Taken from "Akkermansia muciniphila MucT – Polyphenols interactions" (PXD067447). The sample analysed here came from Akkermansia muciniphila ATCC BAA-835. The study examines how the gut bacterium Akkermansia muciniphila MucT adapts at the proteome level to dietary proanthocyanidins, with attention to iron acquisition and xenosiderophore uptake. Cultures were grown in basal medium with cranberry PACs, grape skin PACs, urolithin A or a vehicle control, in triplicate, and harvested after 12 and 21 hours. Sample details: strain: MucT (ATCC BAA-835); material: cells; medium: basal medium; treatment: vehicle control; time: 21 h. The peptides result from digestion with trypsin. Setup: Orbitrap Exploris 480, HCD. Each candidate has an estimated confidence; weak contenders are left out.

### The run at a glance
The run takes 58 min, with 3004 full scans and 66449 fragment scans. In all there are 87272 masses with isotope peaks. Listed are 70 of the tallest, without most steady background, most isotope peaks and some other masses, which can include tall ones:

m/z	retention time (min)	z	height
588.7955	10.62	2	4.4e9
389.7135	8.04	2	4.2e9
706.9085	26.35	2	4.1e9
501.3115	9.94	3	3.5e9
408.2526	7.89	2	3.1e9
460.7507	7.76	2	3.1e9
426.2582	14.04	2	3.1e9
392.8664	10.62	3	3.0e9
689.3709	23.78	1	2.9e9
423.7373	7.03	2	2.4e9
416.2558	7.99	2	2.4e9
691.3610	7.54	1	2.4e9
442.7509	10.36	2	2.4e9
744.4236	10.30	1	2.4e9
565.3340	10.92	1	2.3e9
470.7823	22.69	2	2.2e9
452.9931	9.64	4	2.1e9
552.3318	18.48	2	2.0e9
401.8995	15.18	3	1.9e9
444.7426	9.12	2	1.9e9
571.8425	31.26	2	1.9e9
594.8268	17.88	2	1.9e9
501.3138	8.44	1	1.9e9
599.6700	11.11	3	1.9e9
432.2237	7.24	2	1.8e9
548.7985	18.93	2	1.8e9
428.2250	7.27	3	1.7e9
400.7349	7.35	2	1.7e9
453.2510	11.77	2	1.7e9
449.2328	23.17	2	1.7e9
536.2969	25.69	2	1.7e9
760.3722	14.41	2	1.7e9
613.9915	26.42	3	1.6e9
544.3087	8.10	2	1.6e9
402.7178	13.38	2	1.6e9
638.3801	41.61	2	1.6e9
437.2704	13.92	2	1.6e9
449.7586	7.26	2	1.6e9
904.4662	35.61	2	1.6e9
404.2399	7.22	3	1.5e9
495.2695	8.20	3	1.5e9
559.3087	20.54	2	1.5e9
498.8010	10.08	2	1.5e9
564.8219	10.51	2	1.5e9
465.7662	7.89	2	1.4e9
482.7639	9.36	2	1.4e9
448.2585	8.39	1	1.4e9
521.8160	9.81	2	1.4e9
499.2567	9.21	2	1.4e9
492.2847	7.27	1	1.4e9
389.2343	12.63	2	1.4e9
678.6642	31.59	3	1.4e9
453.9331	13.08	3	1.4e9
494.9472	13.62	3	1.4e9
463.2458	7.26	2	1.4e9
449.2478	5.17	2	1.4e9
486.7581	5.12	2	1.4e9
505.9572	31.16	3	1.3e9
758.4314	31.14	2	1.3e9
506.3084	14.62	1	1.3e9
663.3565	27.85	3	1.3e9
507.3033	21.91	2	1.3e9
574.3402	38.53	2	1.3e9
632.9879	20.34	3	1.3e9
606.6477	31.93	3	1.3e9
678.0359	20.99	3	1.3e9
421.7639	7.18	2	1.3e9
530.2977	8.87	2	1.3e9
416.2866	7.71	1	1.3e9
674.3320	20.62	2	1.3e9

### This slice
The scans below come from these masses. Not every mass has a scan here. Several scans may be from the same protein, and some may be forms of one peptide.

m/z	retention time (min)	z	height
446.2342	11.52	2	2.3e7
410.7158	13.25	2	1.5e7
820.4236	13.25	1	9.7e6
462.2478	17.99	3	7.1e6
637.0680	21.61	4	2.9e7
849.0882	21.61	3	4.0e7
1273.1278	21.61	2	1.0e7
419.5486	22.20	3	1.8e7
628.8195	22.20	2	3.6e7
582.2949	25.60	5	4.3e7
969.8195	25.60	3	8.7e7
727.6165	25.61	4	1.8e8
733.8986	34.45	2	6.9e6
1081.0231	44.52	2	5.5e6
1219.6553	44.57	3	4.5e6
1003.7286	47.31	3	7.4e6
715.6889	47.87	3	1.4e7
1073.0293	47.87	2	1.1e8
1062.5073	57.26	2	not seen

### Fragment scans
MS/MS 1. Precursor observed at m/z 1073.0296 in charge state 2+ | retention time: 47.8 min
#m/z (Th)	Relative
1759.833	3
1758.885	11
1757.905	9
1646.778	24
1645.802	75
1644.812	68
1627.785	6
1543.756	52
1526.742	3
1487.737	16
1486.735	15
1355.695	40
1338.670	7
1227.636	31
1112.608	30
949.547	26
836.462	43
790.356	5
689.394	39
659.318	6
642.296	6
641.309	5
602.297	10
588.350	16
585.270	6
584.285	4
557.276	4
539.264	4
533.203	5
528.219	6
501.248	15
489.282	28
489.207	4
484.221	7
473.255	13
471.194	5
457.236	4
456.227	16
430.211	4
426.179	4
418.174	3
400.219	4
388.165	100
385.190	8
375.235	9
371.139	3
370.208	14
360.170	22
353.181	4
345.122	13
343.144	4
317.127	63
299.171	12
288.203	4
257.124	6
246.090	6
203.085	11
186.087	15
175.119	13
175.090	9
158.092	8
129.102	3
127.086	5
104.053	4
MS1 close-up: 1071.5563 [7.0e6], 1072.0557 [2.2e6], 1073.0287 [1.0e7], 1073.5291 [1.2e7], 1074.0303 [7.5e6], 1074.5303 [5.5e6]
Possible sequences: {"AMNAITGMQDYLFTVNSIR": "99%"}
From: Uncharacterized protein (Amuc_1100, B2UR41)
Peak assignments: 104.05: imm(M) | 158.09: y1-NH3 | 175.09: a2 | 175.12: y1 | 186.09: internal-NA | 203.09: b2 | 246.09: internal-MN | 288.20: y2 | 299.17: internal-NAI | 317.13: b3 | 360.17: a4 | 371.14: b4-NH3 | 375.24: y3 | 388.17: b4 | 400.22: internal-NAIT | 418.17: internal-TGMQ | 430.21: internal-MNAI | 473.26: a5 | 484.22: b5-NH3 | 489.28: y4 | 501.25: b5 | 584.29: b6-H2O | 585.27: b6-NH3 | 588.35: y5 | 602.30: b6 | 641.31: b7-H2O | 642.30: b7-NH3 | 659.32: b7 | 689.39: y6 | 790.36: b8 | 836.46: y7 | 949.55: y8 | 1112.61: y9 | 1227.64: y10 | 1338.67: y11-NH3 | 1355.70: y11 | 1486.74: y12 | 1487.74: y12 13C | 1526.74: y13-NH3 | 1543.76: y13 | 1627.79: y14-NH3 | 1644.81: y14 | 1645.80: y14 13C

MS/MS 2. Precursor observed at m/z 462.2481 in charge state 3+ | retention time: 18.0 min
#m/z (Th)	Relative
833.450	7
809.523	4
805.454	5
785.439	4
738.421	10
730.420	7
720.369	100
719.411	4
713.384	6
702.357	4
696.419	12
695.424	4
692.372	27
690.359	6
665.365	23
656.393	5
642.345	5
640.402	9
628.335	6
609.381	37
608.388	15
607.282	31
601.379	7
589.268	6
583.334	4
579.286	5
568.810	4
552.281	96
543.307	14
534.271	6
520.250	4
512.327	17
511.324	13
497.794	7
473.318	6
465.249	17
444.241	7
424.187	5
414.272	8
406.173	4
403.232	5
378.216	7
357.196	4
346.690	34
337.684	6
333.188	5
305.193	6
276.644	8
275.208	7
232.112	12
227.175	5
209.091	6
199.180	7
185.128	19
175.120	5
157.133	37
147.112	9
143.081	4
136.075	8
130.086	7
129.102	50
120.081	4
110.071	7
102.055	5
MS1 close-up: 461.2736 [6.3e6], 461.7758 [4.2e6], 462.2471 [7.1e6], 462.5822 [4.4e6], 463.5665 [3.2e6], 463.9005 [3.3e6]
Possible sequences: {"TFRDSLISSCKK": "99%"}
From: Uncharacterized protein (Amuc_1100, B2UR41)
Peak assignments: 120.08: imm(F) | 129.10: y1-H2O | 130.09: y1-NH3 | 147.11: y1 | 199.18: internal-LI-CO | 227.18: internal-LI | 232.11: internal-CK | 275.21: y2 | 276.64: y5++ | 333.19: y6++ | 378.22: y3 | 406.17: internal-SSCK | 465.25: y4 | 520.25: b4 | 534.27: y5-H2O | 552.28: y5 | 568.81: y10++ | 579.29: a5 | 589.27: b5-H2O | 607.28: b5 | 642.35: y11++ | 665.37: y6 | 692.37: a6 | 702.36: b6-H2O | 720.37: b6 | 805.45: a7 | 833.45: b7
Another precursor seems to contribute: RACIVLEQGLKR (3+, m/z 462.61): 175.12: y1 | 444.24: b4 | 473.32: y4 | 543.31: b5 | 601.38: y5 | 656.39: b6 | 730.42: y6 | 785.44: b7

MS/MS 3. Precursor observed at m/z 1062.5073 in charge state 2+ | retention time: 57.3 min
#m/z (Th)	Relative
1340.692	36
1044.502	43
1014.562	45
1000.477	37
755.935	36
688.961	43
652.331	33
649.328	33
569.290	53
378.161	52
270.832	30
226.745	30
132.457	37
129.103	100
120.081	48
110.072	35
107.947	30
Possible sequences: not identified

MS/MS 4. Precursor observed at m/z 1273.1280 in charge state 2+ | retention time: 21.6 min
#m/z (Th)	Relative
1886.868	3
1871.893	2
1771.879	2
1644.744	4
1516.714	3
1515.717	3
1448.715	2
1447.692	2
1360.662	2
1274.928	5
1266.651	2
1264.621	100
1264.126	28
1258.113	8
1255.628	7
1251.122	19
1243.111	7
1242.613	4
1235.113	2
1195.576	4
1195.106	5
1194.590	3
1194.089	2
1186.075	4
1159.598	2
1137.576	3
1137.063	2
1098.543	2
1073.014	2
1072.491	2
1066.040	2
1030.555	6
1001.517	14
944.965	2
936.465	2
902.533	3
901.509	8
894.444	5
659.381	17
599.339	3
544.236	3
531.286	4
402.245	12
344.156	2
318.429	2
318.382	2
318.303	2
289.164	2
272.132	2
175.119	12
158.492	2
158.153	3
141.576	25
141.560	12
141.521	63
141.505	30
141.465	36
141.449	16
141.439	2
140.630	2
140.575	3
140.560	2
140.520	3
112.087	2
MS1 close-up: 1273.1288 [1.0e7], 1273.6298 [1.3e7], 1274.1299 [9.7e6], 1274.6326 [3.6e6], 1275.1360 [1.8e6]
Possible sequences: {"SANAAEITPSRSSNEELEKELNR": "99%"}
From: Uncharacterized protein (Amuc_1100, B2UR41)
Peak assignments: 112.09: imm(R-NH3) | 175.12: y1 | 272.13: y2-NH3 | 289.16: y2 | 344.16: b4 | 402.25: y3 | 531.29: y4 | 544.24: b6 | 659.38: y5 | 894.44: y15++ | 901.51: y7 | 936.47: y16-NH3++ | 944.97: y16++ | 1001.52: y17++ | 1030.56: y8 | 1066.04: y18++ | 1072.49: b20++ | 1098.54: b11 | 1137.06: y20++ | 1159.60: y9 | 1186.08: b22++ | 1194.09: y21++ | 1194.59: y21++ 13C | 1255.63: y10-H2O | 1264.13: prec-H2O++ | 1264.62: prec-NH3++ | 1360.66: y11 | 1447.69: y12 | 1515.72: b15 | 1516.71: b15 13C | 1644.74: b16 | 1871.89: y16-NH3 | 1886.87: b18

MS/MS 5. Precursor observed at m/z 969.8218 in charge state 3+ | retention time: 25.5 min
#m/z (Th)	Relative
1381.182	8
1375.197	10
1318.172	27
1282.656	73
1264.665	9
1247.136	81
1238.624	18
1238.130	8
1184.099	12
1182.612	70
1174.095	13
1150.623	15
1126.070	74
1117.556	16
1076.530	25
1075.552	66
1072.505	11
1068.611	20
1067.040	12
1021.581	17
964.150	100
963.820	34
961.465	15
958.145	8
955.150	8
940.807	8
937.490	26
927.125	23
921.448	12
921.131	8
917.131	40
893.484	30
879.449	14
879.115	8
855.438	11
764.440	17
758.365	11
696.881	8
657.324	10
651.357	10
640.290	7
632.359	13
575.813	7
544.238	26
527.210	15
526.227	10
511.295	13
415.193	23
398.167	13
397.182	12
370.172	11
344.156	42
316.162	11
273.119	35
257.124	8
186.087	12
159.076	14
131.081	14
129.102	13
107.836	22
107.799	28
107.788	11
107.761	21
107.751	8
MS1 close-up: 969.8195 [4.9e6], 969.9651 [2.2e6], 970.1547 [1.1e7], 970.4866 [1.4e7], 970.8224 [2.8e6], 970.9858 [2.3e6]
Against scan 4, the neutral mass is about 362.20 Da heavier. Recurring here: scan 4's b4, b6 and b20++. Shifted by that mass, divided by the ion's charge: that scan's y2 to 651.36 (y5 here), y3 to 764.44 (y6 here), y4 to 893.48 (y7 here), y5 to 1021.58 (y8 here), y15++ to 1075.55 (y18++ here).
Possible sequences: {"SANAAEITPSRSSNEELEKELNRYAK": "99%"}
From: Uncharacterized protein (Amuc_1100, B2UR41)
Peak assignments: 129.10: y1-H2O | 131.08: a2 | 159.08: b2 | 186.09: internal-AN | 257.12: internal-ANA | 273.12: b3 | 316.16: a4 | 344.16: b4 | 397.18: b5-H2O | 398.17: b5-NH3 | 415.19: b5 | 511.30: y8++ | 526.23: b6-H2O | 527.21: b6-NH3 | 544.24: b6 | 575.81: y9++ | 632.36: y10++ | 640.29: b7-NH3 | 651.36: y5 | 657.32: b7 | 696.88: y11++ | 758.37: b8 | 764.44: y6 | 879.12: y23+++ | 879.45: y23+++ 13C | 893.48: y7 | 917.13: y24+++ | 940.81: y25+++ | 963.82: prec-H2O+++ | 964.15: prec-NH3+++ | 1021.58: y8 | 1067.04: y18-NH3++ | 1072.51: b20++ | 1075.55: y18++ | 1117.56: y19-NH3++ | 1126.07: y19++ | 1150.62: y9 | 1174.10: y20-NH3++ | 1182.61: y20++ | 1238.13: y21-H2O++ | 1238.62: y21-NH3++ | 1247.14: y21++ | 1282.66: y22++ | 1318.17: y23++ | 1375.20: y24++ | 1381.18: b25++

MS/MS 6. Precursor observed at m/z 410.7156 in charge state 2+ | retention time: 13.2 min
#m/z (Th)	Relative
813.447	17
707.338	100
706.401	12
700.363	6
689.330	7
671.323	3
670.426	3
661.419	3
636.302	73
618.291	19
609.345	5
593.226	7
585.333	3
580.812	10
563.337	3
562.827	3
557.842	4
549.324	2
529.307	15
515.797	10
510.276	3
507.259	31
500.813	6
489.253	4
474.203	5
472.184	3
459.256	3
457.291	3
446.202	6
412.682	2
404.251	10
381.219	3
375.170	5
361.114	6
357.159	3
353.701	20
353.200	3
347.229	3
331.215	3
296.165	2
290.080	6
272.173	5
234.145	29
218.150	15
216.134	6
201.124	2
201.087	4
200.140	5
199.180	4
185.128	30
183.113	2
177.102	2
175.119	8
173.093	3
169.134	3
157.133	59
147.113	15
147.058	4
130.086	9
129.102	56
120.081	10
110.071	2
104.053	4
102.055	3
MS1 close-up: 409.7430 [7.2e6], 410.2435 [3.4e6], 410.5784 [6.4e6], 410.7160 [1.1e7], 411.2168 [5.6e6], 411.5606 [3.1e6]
Possible sequences: {"LAECGLSK": "99%"}
From: Uncharacterized protein (Amuc_1100, B2UR41)
Peak assignments: 102.06: imm(E) | 129.10: y1-H2O | 130.09: y1-NH3 | 147.11: y1 | 157.13: a2 | 173.09: internal-AE-CO | 183.11: internal-LS-H2O | 185.13: b2 | 201.09: internal-AE | 201.12: internal-LS | 216.13: y2-H2O | 234.15: y2 | 290.08: internal-ECG | 347.23: y3 | 404.25: y4 | 474.20: b5 | 489.25: y5-H2O | 507.26: y5 | 618.29: y6-H2O | 636.30: y6 | 689.33: y7-H2O | 707.34: y7

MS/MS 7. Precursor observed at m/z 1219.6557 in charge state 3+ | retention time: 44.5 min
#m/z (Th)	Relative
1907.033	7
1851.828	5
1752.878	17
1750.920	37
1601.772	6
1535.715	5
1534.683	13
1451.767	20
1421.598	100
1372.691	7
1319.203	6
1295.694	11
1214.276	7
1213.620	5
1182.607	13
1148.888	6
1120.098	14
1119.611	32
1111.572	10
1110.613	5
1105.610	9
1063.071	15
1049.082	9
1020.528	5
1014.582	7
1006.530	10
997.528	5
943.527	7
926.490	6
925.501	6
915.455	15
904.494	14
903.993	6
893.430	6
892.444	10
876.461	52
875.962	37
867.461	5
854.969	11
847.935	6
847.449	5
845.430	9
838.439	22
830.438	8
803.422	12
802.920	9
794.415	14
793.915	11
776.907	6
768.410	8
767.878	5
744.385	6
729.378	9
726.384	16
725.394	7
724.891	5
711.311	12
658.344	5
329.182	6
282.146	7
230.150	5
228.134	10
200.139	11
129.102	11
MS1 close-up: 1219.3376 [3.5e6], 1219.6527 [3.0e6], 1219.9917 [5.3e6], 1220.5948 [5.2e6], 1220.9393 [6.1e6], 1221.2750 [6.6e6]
Possible sequences: {"AVGSLETAYKPFLASSALVPTTPTAFQNELKTFR at M+1": "90%"}
From: Uncharacterized protein (Amuc_1100, B2UR41)
Peak assignments: 200.14: a3 | 228.13: b3 | 658.34: b7 | 724.89: b14++ | 725.39: b14++ 13C | 726.38: y12++ | 729.38: b8 | 768.41: b15++ | 776.91: y13++ | 802.92: b16-H2O++ | 803.42: b16-NH3++ | 838.44: b17-H2O++ | 847.45: b17++ | 867.46: y15-NH3++ | 875.96: y15++ | 876.46: y15++ 13C | 892.44: b9 | 903.99: b18++ | 904.49: b18++ 13C | 925.50: y16++ | 1020.53: b10 | 1182.61: y9 | 1213.62: prec-NH3+++ | 1451.77: y12 | 1750.92: y15

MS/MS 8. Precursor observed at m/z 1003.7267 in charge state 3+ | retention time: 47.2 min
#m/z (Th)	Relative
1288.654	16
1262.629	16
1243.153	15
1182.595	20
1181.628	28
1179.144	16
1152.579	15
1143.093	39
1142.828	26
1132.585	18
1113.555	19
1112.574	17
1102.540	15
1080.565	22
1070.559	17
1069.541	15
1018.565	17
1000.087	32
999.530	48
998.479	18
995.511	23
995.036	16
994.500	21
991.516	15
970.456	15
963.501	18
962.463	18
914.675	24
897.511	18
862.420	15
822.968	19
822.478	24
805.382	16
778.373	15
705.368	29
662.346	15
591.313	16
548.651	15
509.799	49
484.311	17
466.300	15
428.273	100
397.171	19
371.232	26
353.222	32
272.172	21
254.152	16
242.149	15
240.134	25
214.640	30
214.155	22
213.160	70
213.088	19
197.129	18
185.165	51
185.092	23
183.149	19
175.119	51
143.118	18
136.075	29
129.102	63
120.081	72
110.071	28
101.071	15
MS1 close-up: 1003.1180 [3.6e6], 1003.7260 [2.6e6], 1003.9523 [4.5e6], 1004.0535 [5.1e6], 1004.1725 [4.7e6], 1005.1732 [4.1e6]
Possible sequences: no confident match

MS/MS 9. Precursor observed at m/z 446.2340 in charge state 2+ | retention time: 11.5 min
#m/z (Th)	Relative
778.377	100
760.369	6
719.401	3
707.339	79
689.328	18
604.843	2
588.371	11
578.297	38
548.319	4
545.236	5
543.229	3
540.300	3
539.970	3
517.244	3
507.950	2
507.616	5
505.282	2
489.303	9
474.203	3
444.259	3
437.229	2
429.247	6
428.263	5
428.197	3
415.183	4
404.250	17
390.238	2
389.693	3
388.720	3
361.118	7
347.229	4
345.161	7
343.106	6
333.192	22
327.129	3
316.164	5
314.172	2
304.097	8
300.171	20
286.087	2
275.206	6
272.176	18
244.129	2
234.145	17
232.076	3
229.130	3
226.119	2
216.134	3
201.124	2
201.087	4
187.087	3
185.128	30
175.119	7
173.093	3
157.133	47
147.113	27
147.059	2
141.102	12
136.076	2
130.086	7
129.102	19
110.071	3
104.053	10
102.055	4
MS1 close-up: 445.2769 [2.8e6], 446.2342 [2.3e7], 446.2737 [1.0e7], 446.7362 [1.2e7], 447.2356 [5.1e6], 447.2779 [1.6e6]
Compared with scan 6, the neutral mass is about 71.04 Da heavier. Shared peaks include that scan's b2, y1, y2, y3 and y4. Moved by the same mass: scan 6's b5 to 545.24, y5 to 578.30, y6 to 707.34, y7 to 778.38.
Possible sequences: {"LAEC[+71.0371]GLSK": "90%"}
From: Uncharacterized protein (Amuc_1100, B2UR41)
Peak assignments: 102.06: imm(E) | 129.10: y1-H2O | 130.09: y1-NH3 | 147.11: y1 | 157.13: a2 | 173.09: internal-AE-CO | 185.13: b2 | 201.09: internal-AE | 201.12: internal-LS | 216.13: y2-H2O | 232.08: internal-C[+71.0371]G | 234.15: y2 | 286.09: internal-EC[+71.0371]-H2O | 304.10: internal-EC[+71.0371] | 314.17: b3 | 343.11: internal-EC[+71.0371]G-H2O | 345.16: internal-C[+71.0371]GL | 347.23: y3 | 361.12: internal-EC[+71.0371]G | 389.69: y7++ | 404.25: y4 | 437.23: prec-H2O++ | 474.20: internal-EC[+71.0371]GL | 517.24: a5 | 545.24: b5 | 578.30: y5 | 689.33: y6-H2O | 707.34: y6 | 760.37: y7-H2O | 778.38: y7

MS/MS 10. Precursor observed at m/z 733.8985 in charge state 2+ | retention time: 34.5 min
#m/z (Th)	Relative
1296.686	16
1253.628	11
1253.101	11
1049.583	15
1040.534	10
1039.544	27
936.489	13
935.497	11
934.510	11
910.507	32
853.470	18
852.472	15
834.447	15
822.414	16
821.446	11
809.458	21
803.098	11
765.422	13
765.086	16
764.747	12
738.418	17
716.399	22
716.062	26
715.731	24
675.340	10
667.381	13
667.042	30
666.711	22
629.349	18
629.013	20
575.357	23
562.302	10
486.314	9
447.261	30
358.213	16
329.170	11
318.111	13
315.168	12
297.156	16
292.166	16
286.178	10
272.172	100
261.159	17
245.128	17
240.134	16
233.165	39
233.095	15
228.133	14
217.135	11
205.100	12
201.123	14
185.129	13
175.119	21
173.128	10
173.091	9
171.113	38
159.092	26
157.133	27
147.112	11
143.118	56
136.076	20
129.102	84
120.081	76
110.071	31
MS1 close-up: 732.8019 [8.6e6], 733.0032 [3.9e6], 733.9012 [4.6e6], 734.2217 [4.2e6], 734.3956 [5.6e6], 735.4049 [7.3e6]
Possible sequences: {"AVGSLETAYKPFLA": "99%"}
From: Uncharacterized protein (Amuc_1100, B2UR41)
Peak assignments: 120.08: imm(F) | 136.08: imm(Y) | 143.12: a2 | 171.11: b2 | 185.13: y2-H2O | 228.13: b3 | 297.16: b4-H2O | 315.17: b4 | 358.21: internal-PFL | 447.26: y4 | 575.36: y5 | 738.42: y6 | 809.46: y7 | 910.51: y8 | 1039.54: y9 | 1296.69: y12

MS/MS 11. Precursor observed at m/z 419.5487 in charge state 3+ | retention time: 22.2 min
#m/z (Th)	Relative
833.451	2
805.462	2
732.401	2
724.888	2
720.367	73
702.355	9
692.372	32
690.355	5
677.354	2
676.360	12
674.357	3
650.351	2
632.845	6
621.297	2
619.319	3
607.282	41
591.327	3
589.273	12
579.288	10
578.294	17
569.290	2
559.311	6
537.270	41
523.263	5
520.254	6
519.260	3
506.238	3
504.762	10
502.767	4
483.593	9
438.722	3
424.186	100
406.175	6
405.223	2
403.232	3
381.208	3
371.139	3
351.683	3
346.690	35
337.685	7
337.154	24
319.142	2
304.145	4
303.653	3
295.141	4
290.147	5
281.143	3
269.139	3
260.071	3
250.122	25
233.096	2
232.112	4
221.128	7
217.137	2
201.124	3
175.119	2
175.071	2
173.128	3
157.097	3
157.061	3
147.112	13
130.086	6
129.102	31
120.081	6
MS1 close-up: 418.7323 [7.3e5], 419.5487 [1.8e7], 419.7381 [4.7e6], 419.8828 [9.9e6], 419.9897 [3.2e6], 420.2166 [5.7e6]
Against scan 2, the neutral mass is about 128.10 Da lighter. Shared peaks include scan 2's b4, b5, b6, b7 and y1. Moved by the same mass, divided by the ion's charge: scan 2's y3 to 250.12 (y2 here), y4 to 337.15 (y3 here), y5 to 424.19 (y4 here), y6 to 537.27 (y5 here), y6++ to 269.14 (y5++ here).
Possible sequences: {"TFRDSLISSCK": "99%"}
From: Uncharacterized protein (Amuc_1100, B2UR41)
Peak assignments: 120.08: imm(F) | 129.10: y1-H2O | 130.09: y1-NH3 | 147.11: y1 | 157.06: internal-SS-H2O | 173.13: internal-SL-CO | 175.07: internal-SS | 201.12: internal-SL | 221.13: a2 | 232.11: y2-H2O | 233.10: y2-NH3 | 250.12: y2 | 269.14: y5++ | 295.14: b5-H2O++ | 304.15: b5++ | 319.14: y3-H2O | 337.15: y3 | 351.68: b6-H2O++ | 405.22: b3 | 406.18: y4-H2O | 424.19: y4 | 504.76: y9++ | 506.24: internal-FRDS | 519.26: y5-H2O | 520.25: b4 | 537.27: y5 | 569.29: y10-H2O++ | 578.29: y10++ | 579.29: a5 | 589.27: b5-H2O | 607.28: b5 | 650.35: y6 | 692.37: a6 | 702.36: b6-H2O | 720.37: b6 | 805.46: a7 | 833.45: b7

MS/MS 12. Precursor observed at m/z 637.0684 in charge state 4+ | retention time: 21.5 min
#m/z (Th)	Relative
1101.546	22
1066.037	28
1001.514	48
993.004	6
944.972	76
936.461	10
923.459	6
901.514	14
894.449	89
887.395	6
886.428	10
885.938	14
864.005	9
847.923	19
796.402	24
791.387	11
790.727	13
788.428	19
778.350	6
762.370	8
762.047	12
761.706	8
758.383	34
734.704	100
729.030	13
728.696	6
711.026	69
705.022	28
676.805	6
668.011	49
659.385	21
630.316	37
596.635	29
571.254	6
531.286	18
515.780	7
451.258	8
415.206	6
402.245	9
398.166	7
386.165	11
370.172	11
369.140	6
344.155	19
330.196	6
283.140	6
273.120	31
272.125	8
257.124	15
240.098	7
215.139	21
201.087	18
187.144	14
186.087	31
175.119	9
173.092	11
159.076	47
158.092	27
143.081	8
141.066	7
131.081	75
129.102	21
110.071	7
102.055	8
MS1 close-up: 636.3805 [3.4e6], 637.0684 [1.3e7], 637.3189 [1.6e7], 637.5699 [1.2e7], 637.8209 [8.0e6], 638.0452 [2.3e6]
The same neutral mass as scan 4, at another charge and at about the same time. The peaks in common include scan 4's y3, y4, y5, y7, y15++, y16++, y17++ and y18++.
Possible sequences: {"SANAAEITPSRSSNEELEKELNR": "99%"}
From: Uncharacterized protein (Amuc_1100, B2UR41)
Peak assignments: 102.06: imm(E) | 131.08: a2 | 141.07: b2-H2O | 143.08: internal-AA | 158.09: y1-NH3 | 159.08: b2 | 173.09: internal-AE-CO | 175.12: y1 | 186.09: internal-AN | 187.14: internal-IT-CO | 201.09: internal-AE | 215.14: internal-IT | 257.12: internal-ANA | 272.13: internal-AAE | 273.12: b3 | 330.20: y5++ | 344.16: b4 | 386.17: internal-NAAE | 398.17: b5-NH3 | 402.25: y3 | 451.26: y7++ | 515.78: y8++ | 531.29: y4 | 596.64: y15+++ | 630.32: y16+++ | 659.39: y5 | 668.01: y17+++ | 711.03: y18+++ | 734.70: y19+++ | 788.43: y6 | 796.40: y21+++ | 885.94: y15-NH3++ | 894.45: y15++ | 901.51: y7 | 936.46: y16-NH3++ | 944.97: y16++ | 993.00: y17-NH3++ | 1001.51: y17++ | 1066.04: y18++ | 1101.55: y19++

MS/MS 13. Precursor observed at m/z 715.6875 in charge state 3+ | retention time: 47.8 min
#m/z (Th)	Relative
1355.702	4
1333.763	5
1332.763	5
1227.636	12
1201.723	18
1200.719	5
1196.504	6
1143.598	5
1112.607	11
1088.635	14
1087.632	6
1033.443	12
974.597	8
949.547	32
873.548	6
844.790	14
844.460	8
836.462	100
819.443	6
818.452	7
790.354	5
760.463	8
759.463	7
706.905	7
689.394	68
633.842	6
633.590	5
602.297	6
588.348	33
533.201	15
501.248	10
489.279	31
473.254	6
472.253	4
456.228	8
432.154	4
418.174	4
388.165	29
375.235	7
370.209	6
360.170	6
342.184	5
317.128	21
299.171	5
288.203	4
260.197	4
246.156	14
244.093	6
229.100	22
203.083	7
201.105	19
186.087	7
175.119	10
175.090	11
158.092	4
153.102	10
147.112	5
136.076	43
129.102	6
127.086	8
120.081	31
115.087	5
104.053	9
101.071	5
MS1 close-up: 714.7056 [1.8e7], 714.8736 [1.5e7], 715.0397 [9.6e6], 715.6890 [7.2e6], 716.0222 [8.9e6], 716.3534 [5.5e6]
The same neutral mass as scan 1, in a different charge state and at about the same time. Shared peaks include that scan's y4, y5, y6, y7, y8, y9, y10 and y11.
Possible sequences: {"AMNAITGMQDYLFTVNSIR": "99%"}
From: Uncharacterized protein (Amuc_1100, B2UR41)
Peak assignments: 101.07: imm(Q) | 104.05: imm(M) | 120.08: imm(F) | 136.08: imm(Y) | 158.09: y1-NH3 | 175.09: a2 | 175.12: y1 | 186.09: internal-NA | 203.08: b2 | 244.09: internal-QD | 288.20: y2 | 299.17: internal-NAI | 317.13: b3 | 360.17: a4 | 375.24: y3 | 388.17: b4 | 418.17: internal-TGMQ | 432.15: internal-GMQD | 472.25: y4-NH3 | 473.25: a5 | 489.28: y4 | 501.25: b5 | 588.35: y5 | 602.30: b6 | 689.39: y6 | 790.35: b8 | 818.45: y7-H2O | 819.44: y7-NH3 | 836.46: y7 | 949.55: y8 | 1033.44: b10 | 1112.61: y9 | 1196.50: b11 | 1227.64: y10 | 1355.70: y11

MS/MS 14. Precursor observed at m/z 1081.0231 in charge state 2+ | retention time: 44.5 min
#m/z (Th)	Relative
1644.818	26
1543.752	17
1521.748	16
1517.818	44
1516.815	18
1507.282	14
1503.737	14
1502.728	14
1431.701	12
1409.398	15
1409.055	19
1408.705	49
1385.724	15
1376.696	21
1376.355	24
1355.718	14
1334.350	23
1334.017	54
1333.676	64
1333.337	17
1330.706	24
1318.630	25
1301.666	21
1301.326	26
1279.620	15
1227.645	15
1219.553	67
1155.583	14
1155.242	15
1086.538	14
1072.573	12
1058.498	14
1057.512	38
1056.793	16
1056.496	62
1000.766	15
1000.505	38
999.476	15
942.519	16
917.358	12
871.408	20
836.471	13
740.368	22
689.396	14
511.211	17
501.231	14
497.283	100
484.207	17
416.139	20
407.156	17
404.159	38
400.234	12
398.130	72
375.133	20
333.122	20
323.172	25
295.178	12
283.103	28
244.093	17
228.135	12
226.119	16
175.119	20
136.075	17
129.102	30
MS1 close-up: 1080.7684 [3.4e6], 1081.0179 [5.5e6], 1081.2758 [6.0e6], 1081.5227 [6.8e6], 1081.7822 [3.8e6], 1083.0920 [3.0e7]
Relative to scan 1, the neutral mass is about 15.99 Da heavier. Shared peaks include that scan's y1, y6, y7, y10, y11, y13 and y14. Moved by the same mass: scan 1's b3 to 333.12, b4 to 404.16.
Possible sequences: {"AM[+15.9949]NAITGMQDYLFTVNSIR": "90%"}
From: Uncharacterized protein (Amuc_1100, B2UR41)
Peak assignments: 136.08: imm(Y) | 175.12: y1 | 333.12: b3 | 404.16: b4 | 689.40: y6 | 836.47: y7 | 1227.65: y10 | 1355.72: y11 | 1543.75: y13 | 1644.82: y14
Another precursor seems to contribute: EGNDLYNEMIESGVINLEKPEESKVALVYGQMNEPPGAR (4+, m/z 1080.78): 400.23: y4 | 416.14: b4 | 497.28: y5 | 740.37: y7 | 871.41: y8 | 999.48: y9 | 1056.50: y10 | 1219.55: y11 | 1318.63: y12 | 1431.70: y13

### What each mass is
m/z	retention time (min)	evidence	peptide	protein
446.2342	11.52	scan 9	LAEC[+71.0371]GLSK	Uncharacterized protein (B2UR41)
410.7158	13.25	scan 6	LAECGLSK	Uncharacterized protein (B2UR41)
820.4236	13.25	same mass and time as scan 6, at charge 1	LAECGLSK	Uncharacterized protein (B2UR41)
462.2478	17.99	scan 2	TFRDSLISSCKK	Uncharacterized protein (B2UR41)
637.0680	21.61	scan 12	SANAAEITPSRSSNEELEKELNR	Uncharacterized protein (B2UR41)
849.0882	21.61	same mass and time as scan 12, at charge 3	SANAAEITPSRSSNEELEKELNR	Uncharacterized protein (B2UR41)
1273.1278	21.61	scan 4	SANAAEITPSRSSNEELEKELNR	Uncharacterized protein (B2UR41)
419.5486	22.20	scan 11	TFRDSLISSCK	Uncharacterized protein (B2UR41)
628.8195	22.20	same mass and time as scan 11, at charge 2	TFRDSLISSCK	Uncharacterized protein (B2UR41)
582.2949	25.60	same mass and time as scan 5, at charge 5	SANAAEITPSRSSNEELEKELNRYAK	Uncharacterized protein (B2UR41)
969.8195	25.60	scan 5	SANAAEITPSRSSNEELEKELNRYAK	Uncharacterized protein (B2UR41)
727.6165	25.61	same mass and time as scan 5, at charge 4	SANAAEITPSRSSNEELEKELNRYAK	Uncharacterized protein (B2UR41)
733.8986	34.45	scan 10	AVGSLETAYKPFLA	Uncharacterized protein (B2UR41)
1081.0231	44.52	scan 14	AM[+15.9949]NAITGMQDYLFTVNSIR	Uncharacterized protein (B2UR41)
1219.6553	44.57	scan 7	AVGSLETAYKPFLASSALVPTTPTAFQNELKTFR at M+1	Uncharacterized protein (B2UR41)
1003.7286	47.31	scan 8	not assigned	-
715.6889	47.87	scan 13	AMNAITGMQDYLFTVNSIR	Uncharacterized protein (B2UR41)
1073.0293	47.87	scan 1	AMNAITGMQDYLFTVNSIR	Uncharacterized protein (B2UR41)
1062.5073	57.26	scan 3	not assigned	-

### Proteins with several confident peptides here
- Scans 1, 2, 4, 5, 6, 7, 9, 10, 11, 12, 13 and 14: 8 peptides of Uncharacterized protein (Amuc_1100, B2UR41). These scans cover residues 52-120, 164-171 and 219-237 of its 317 residues.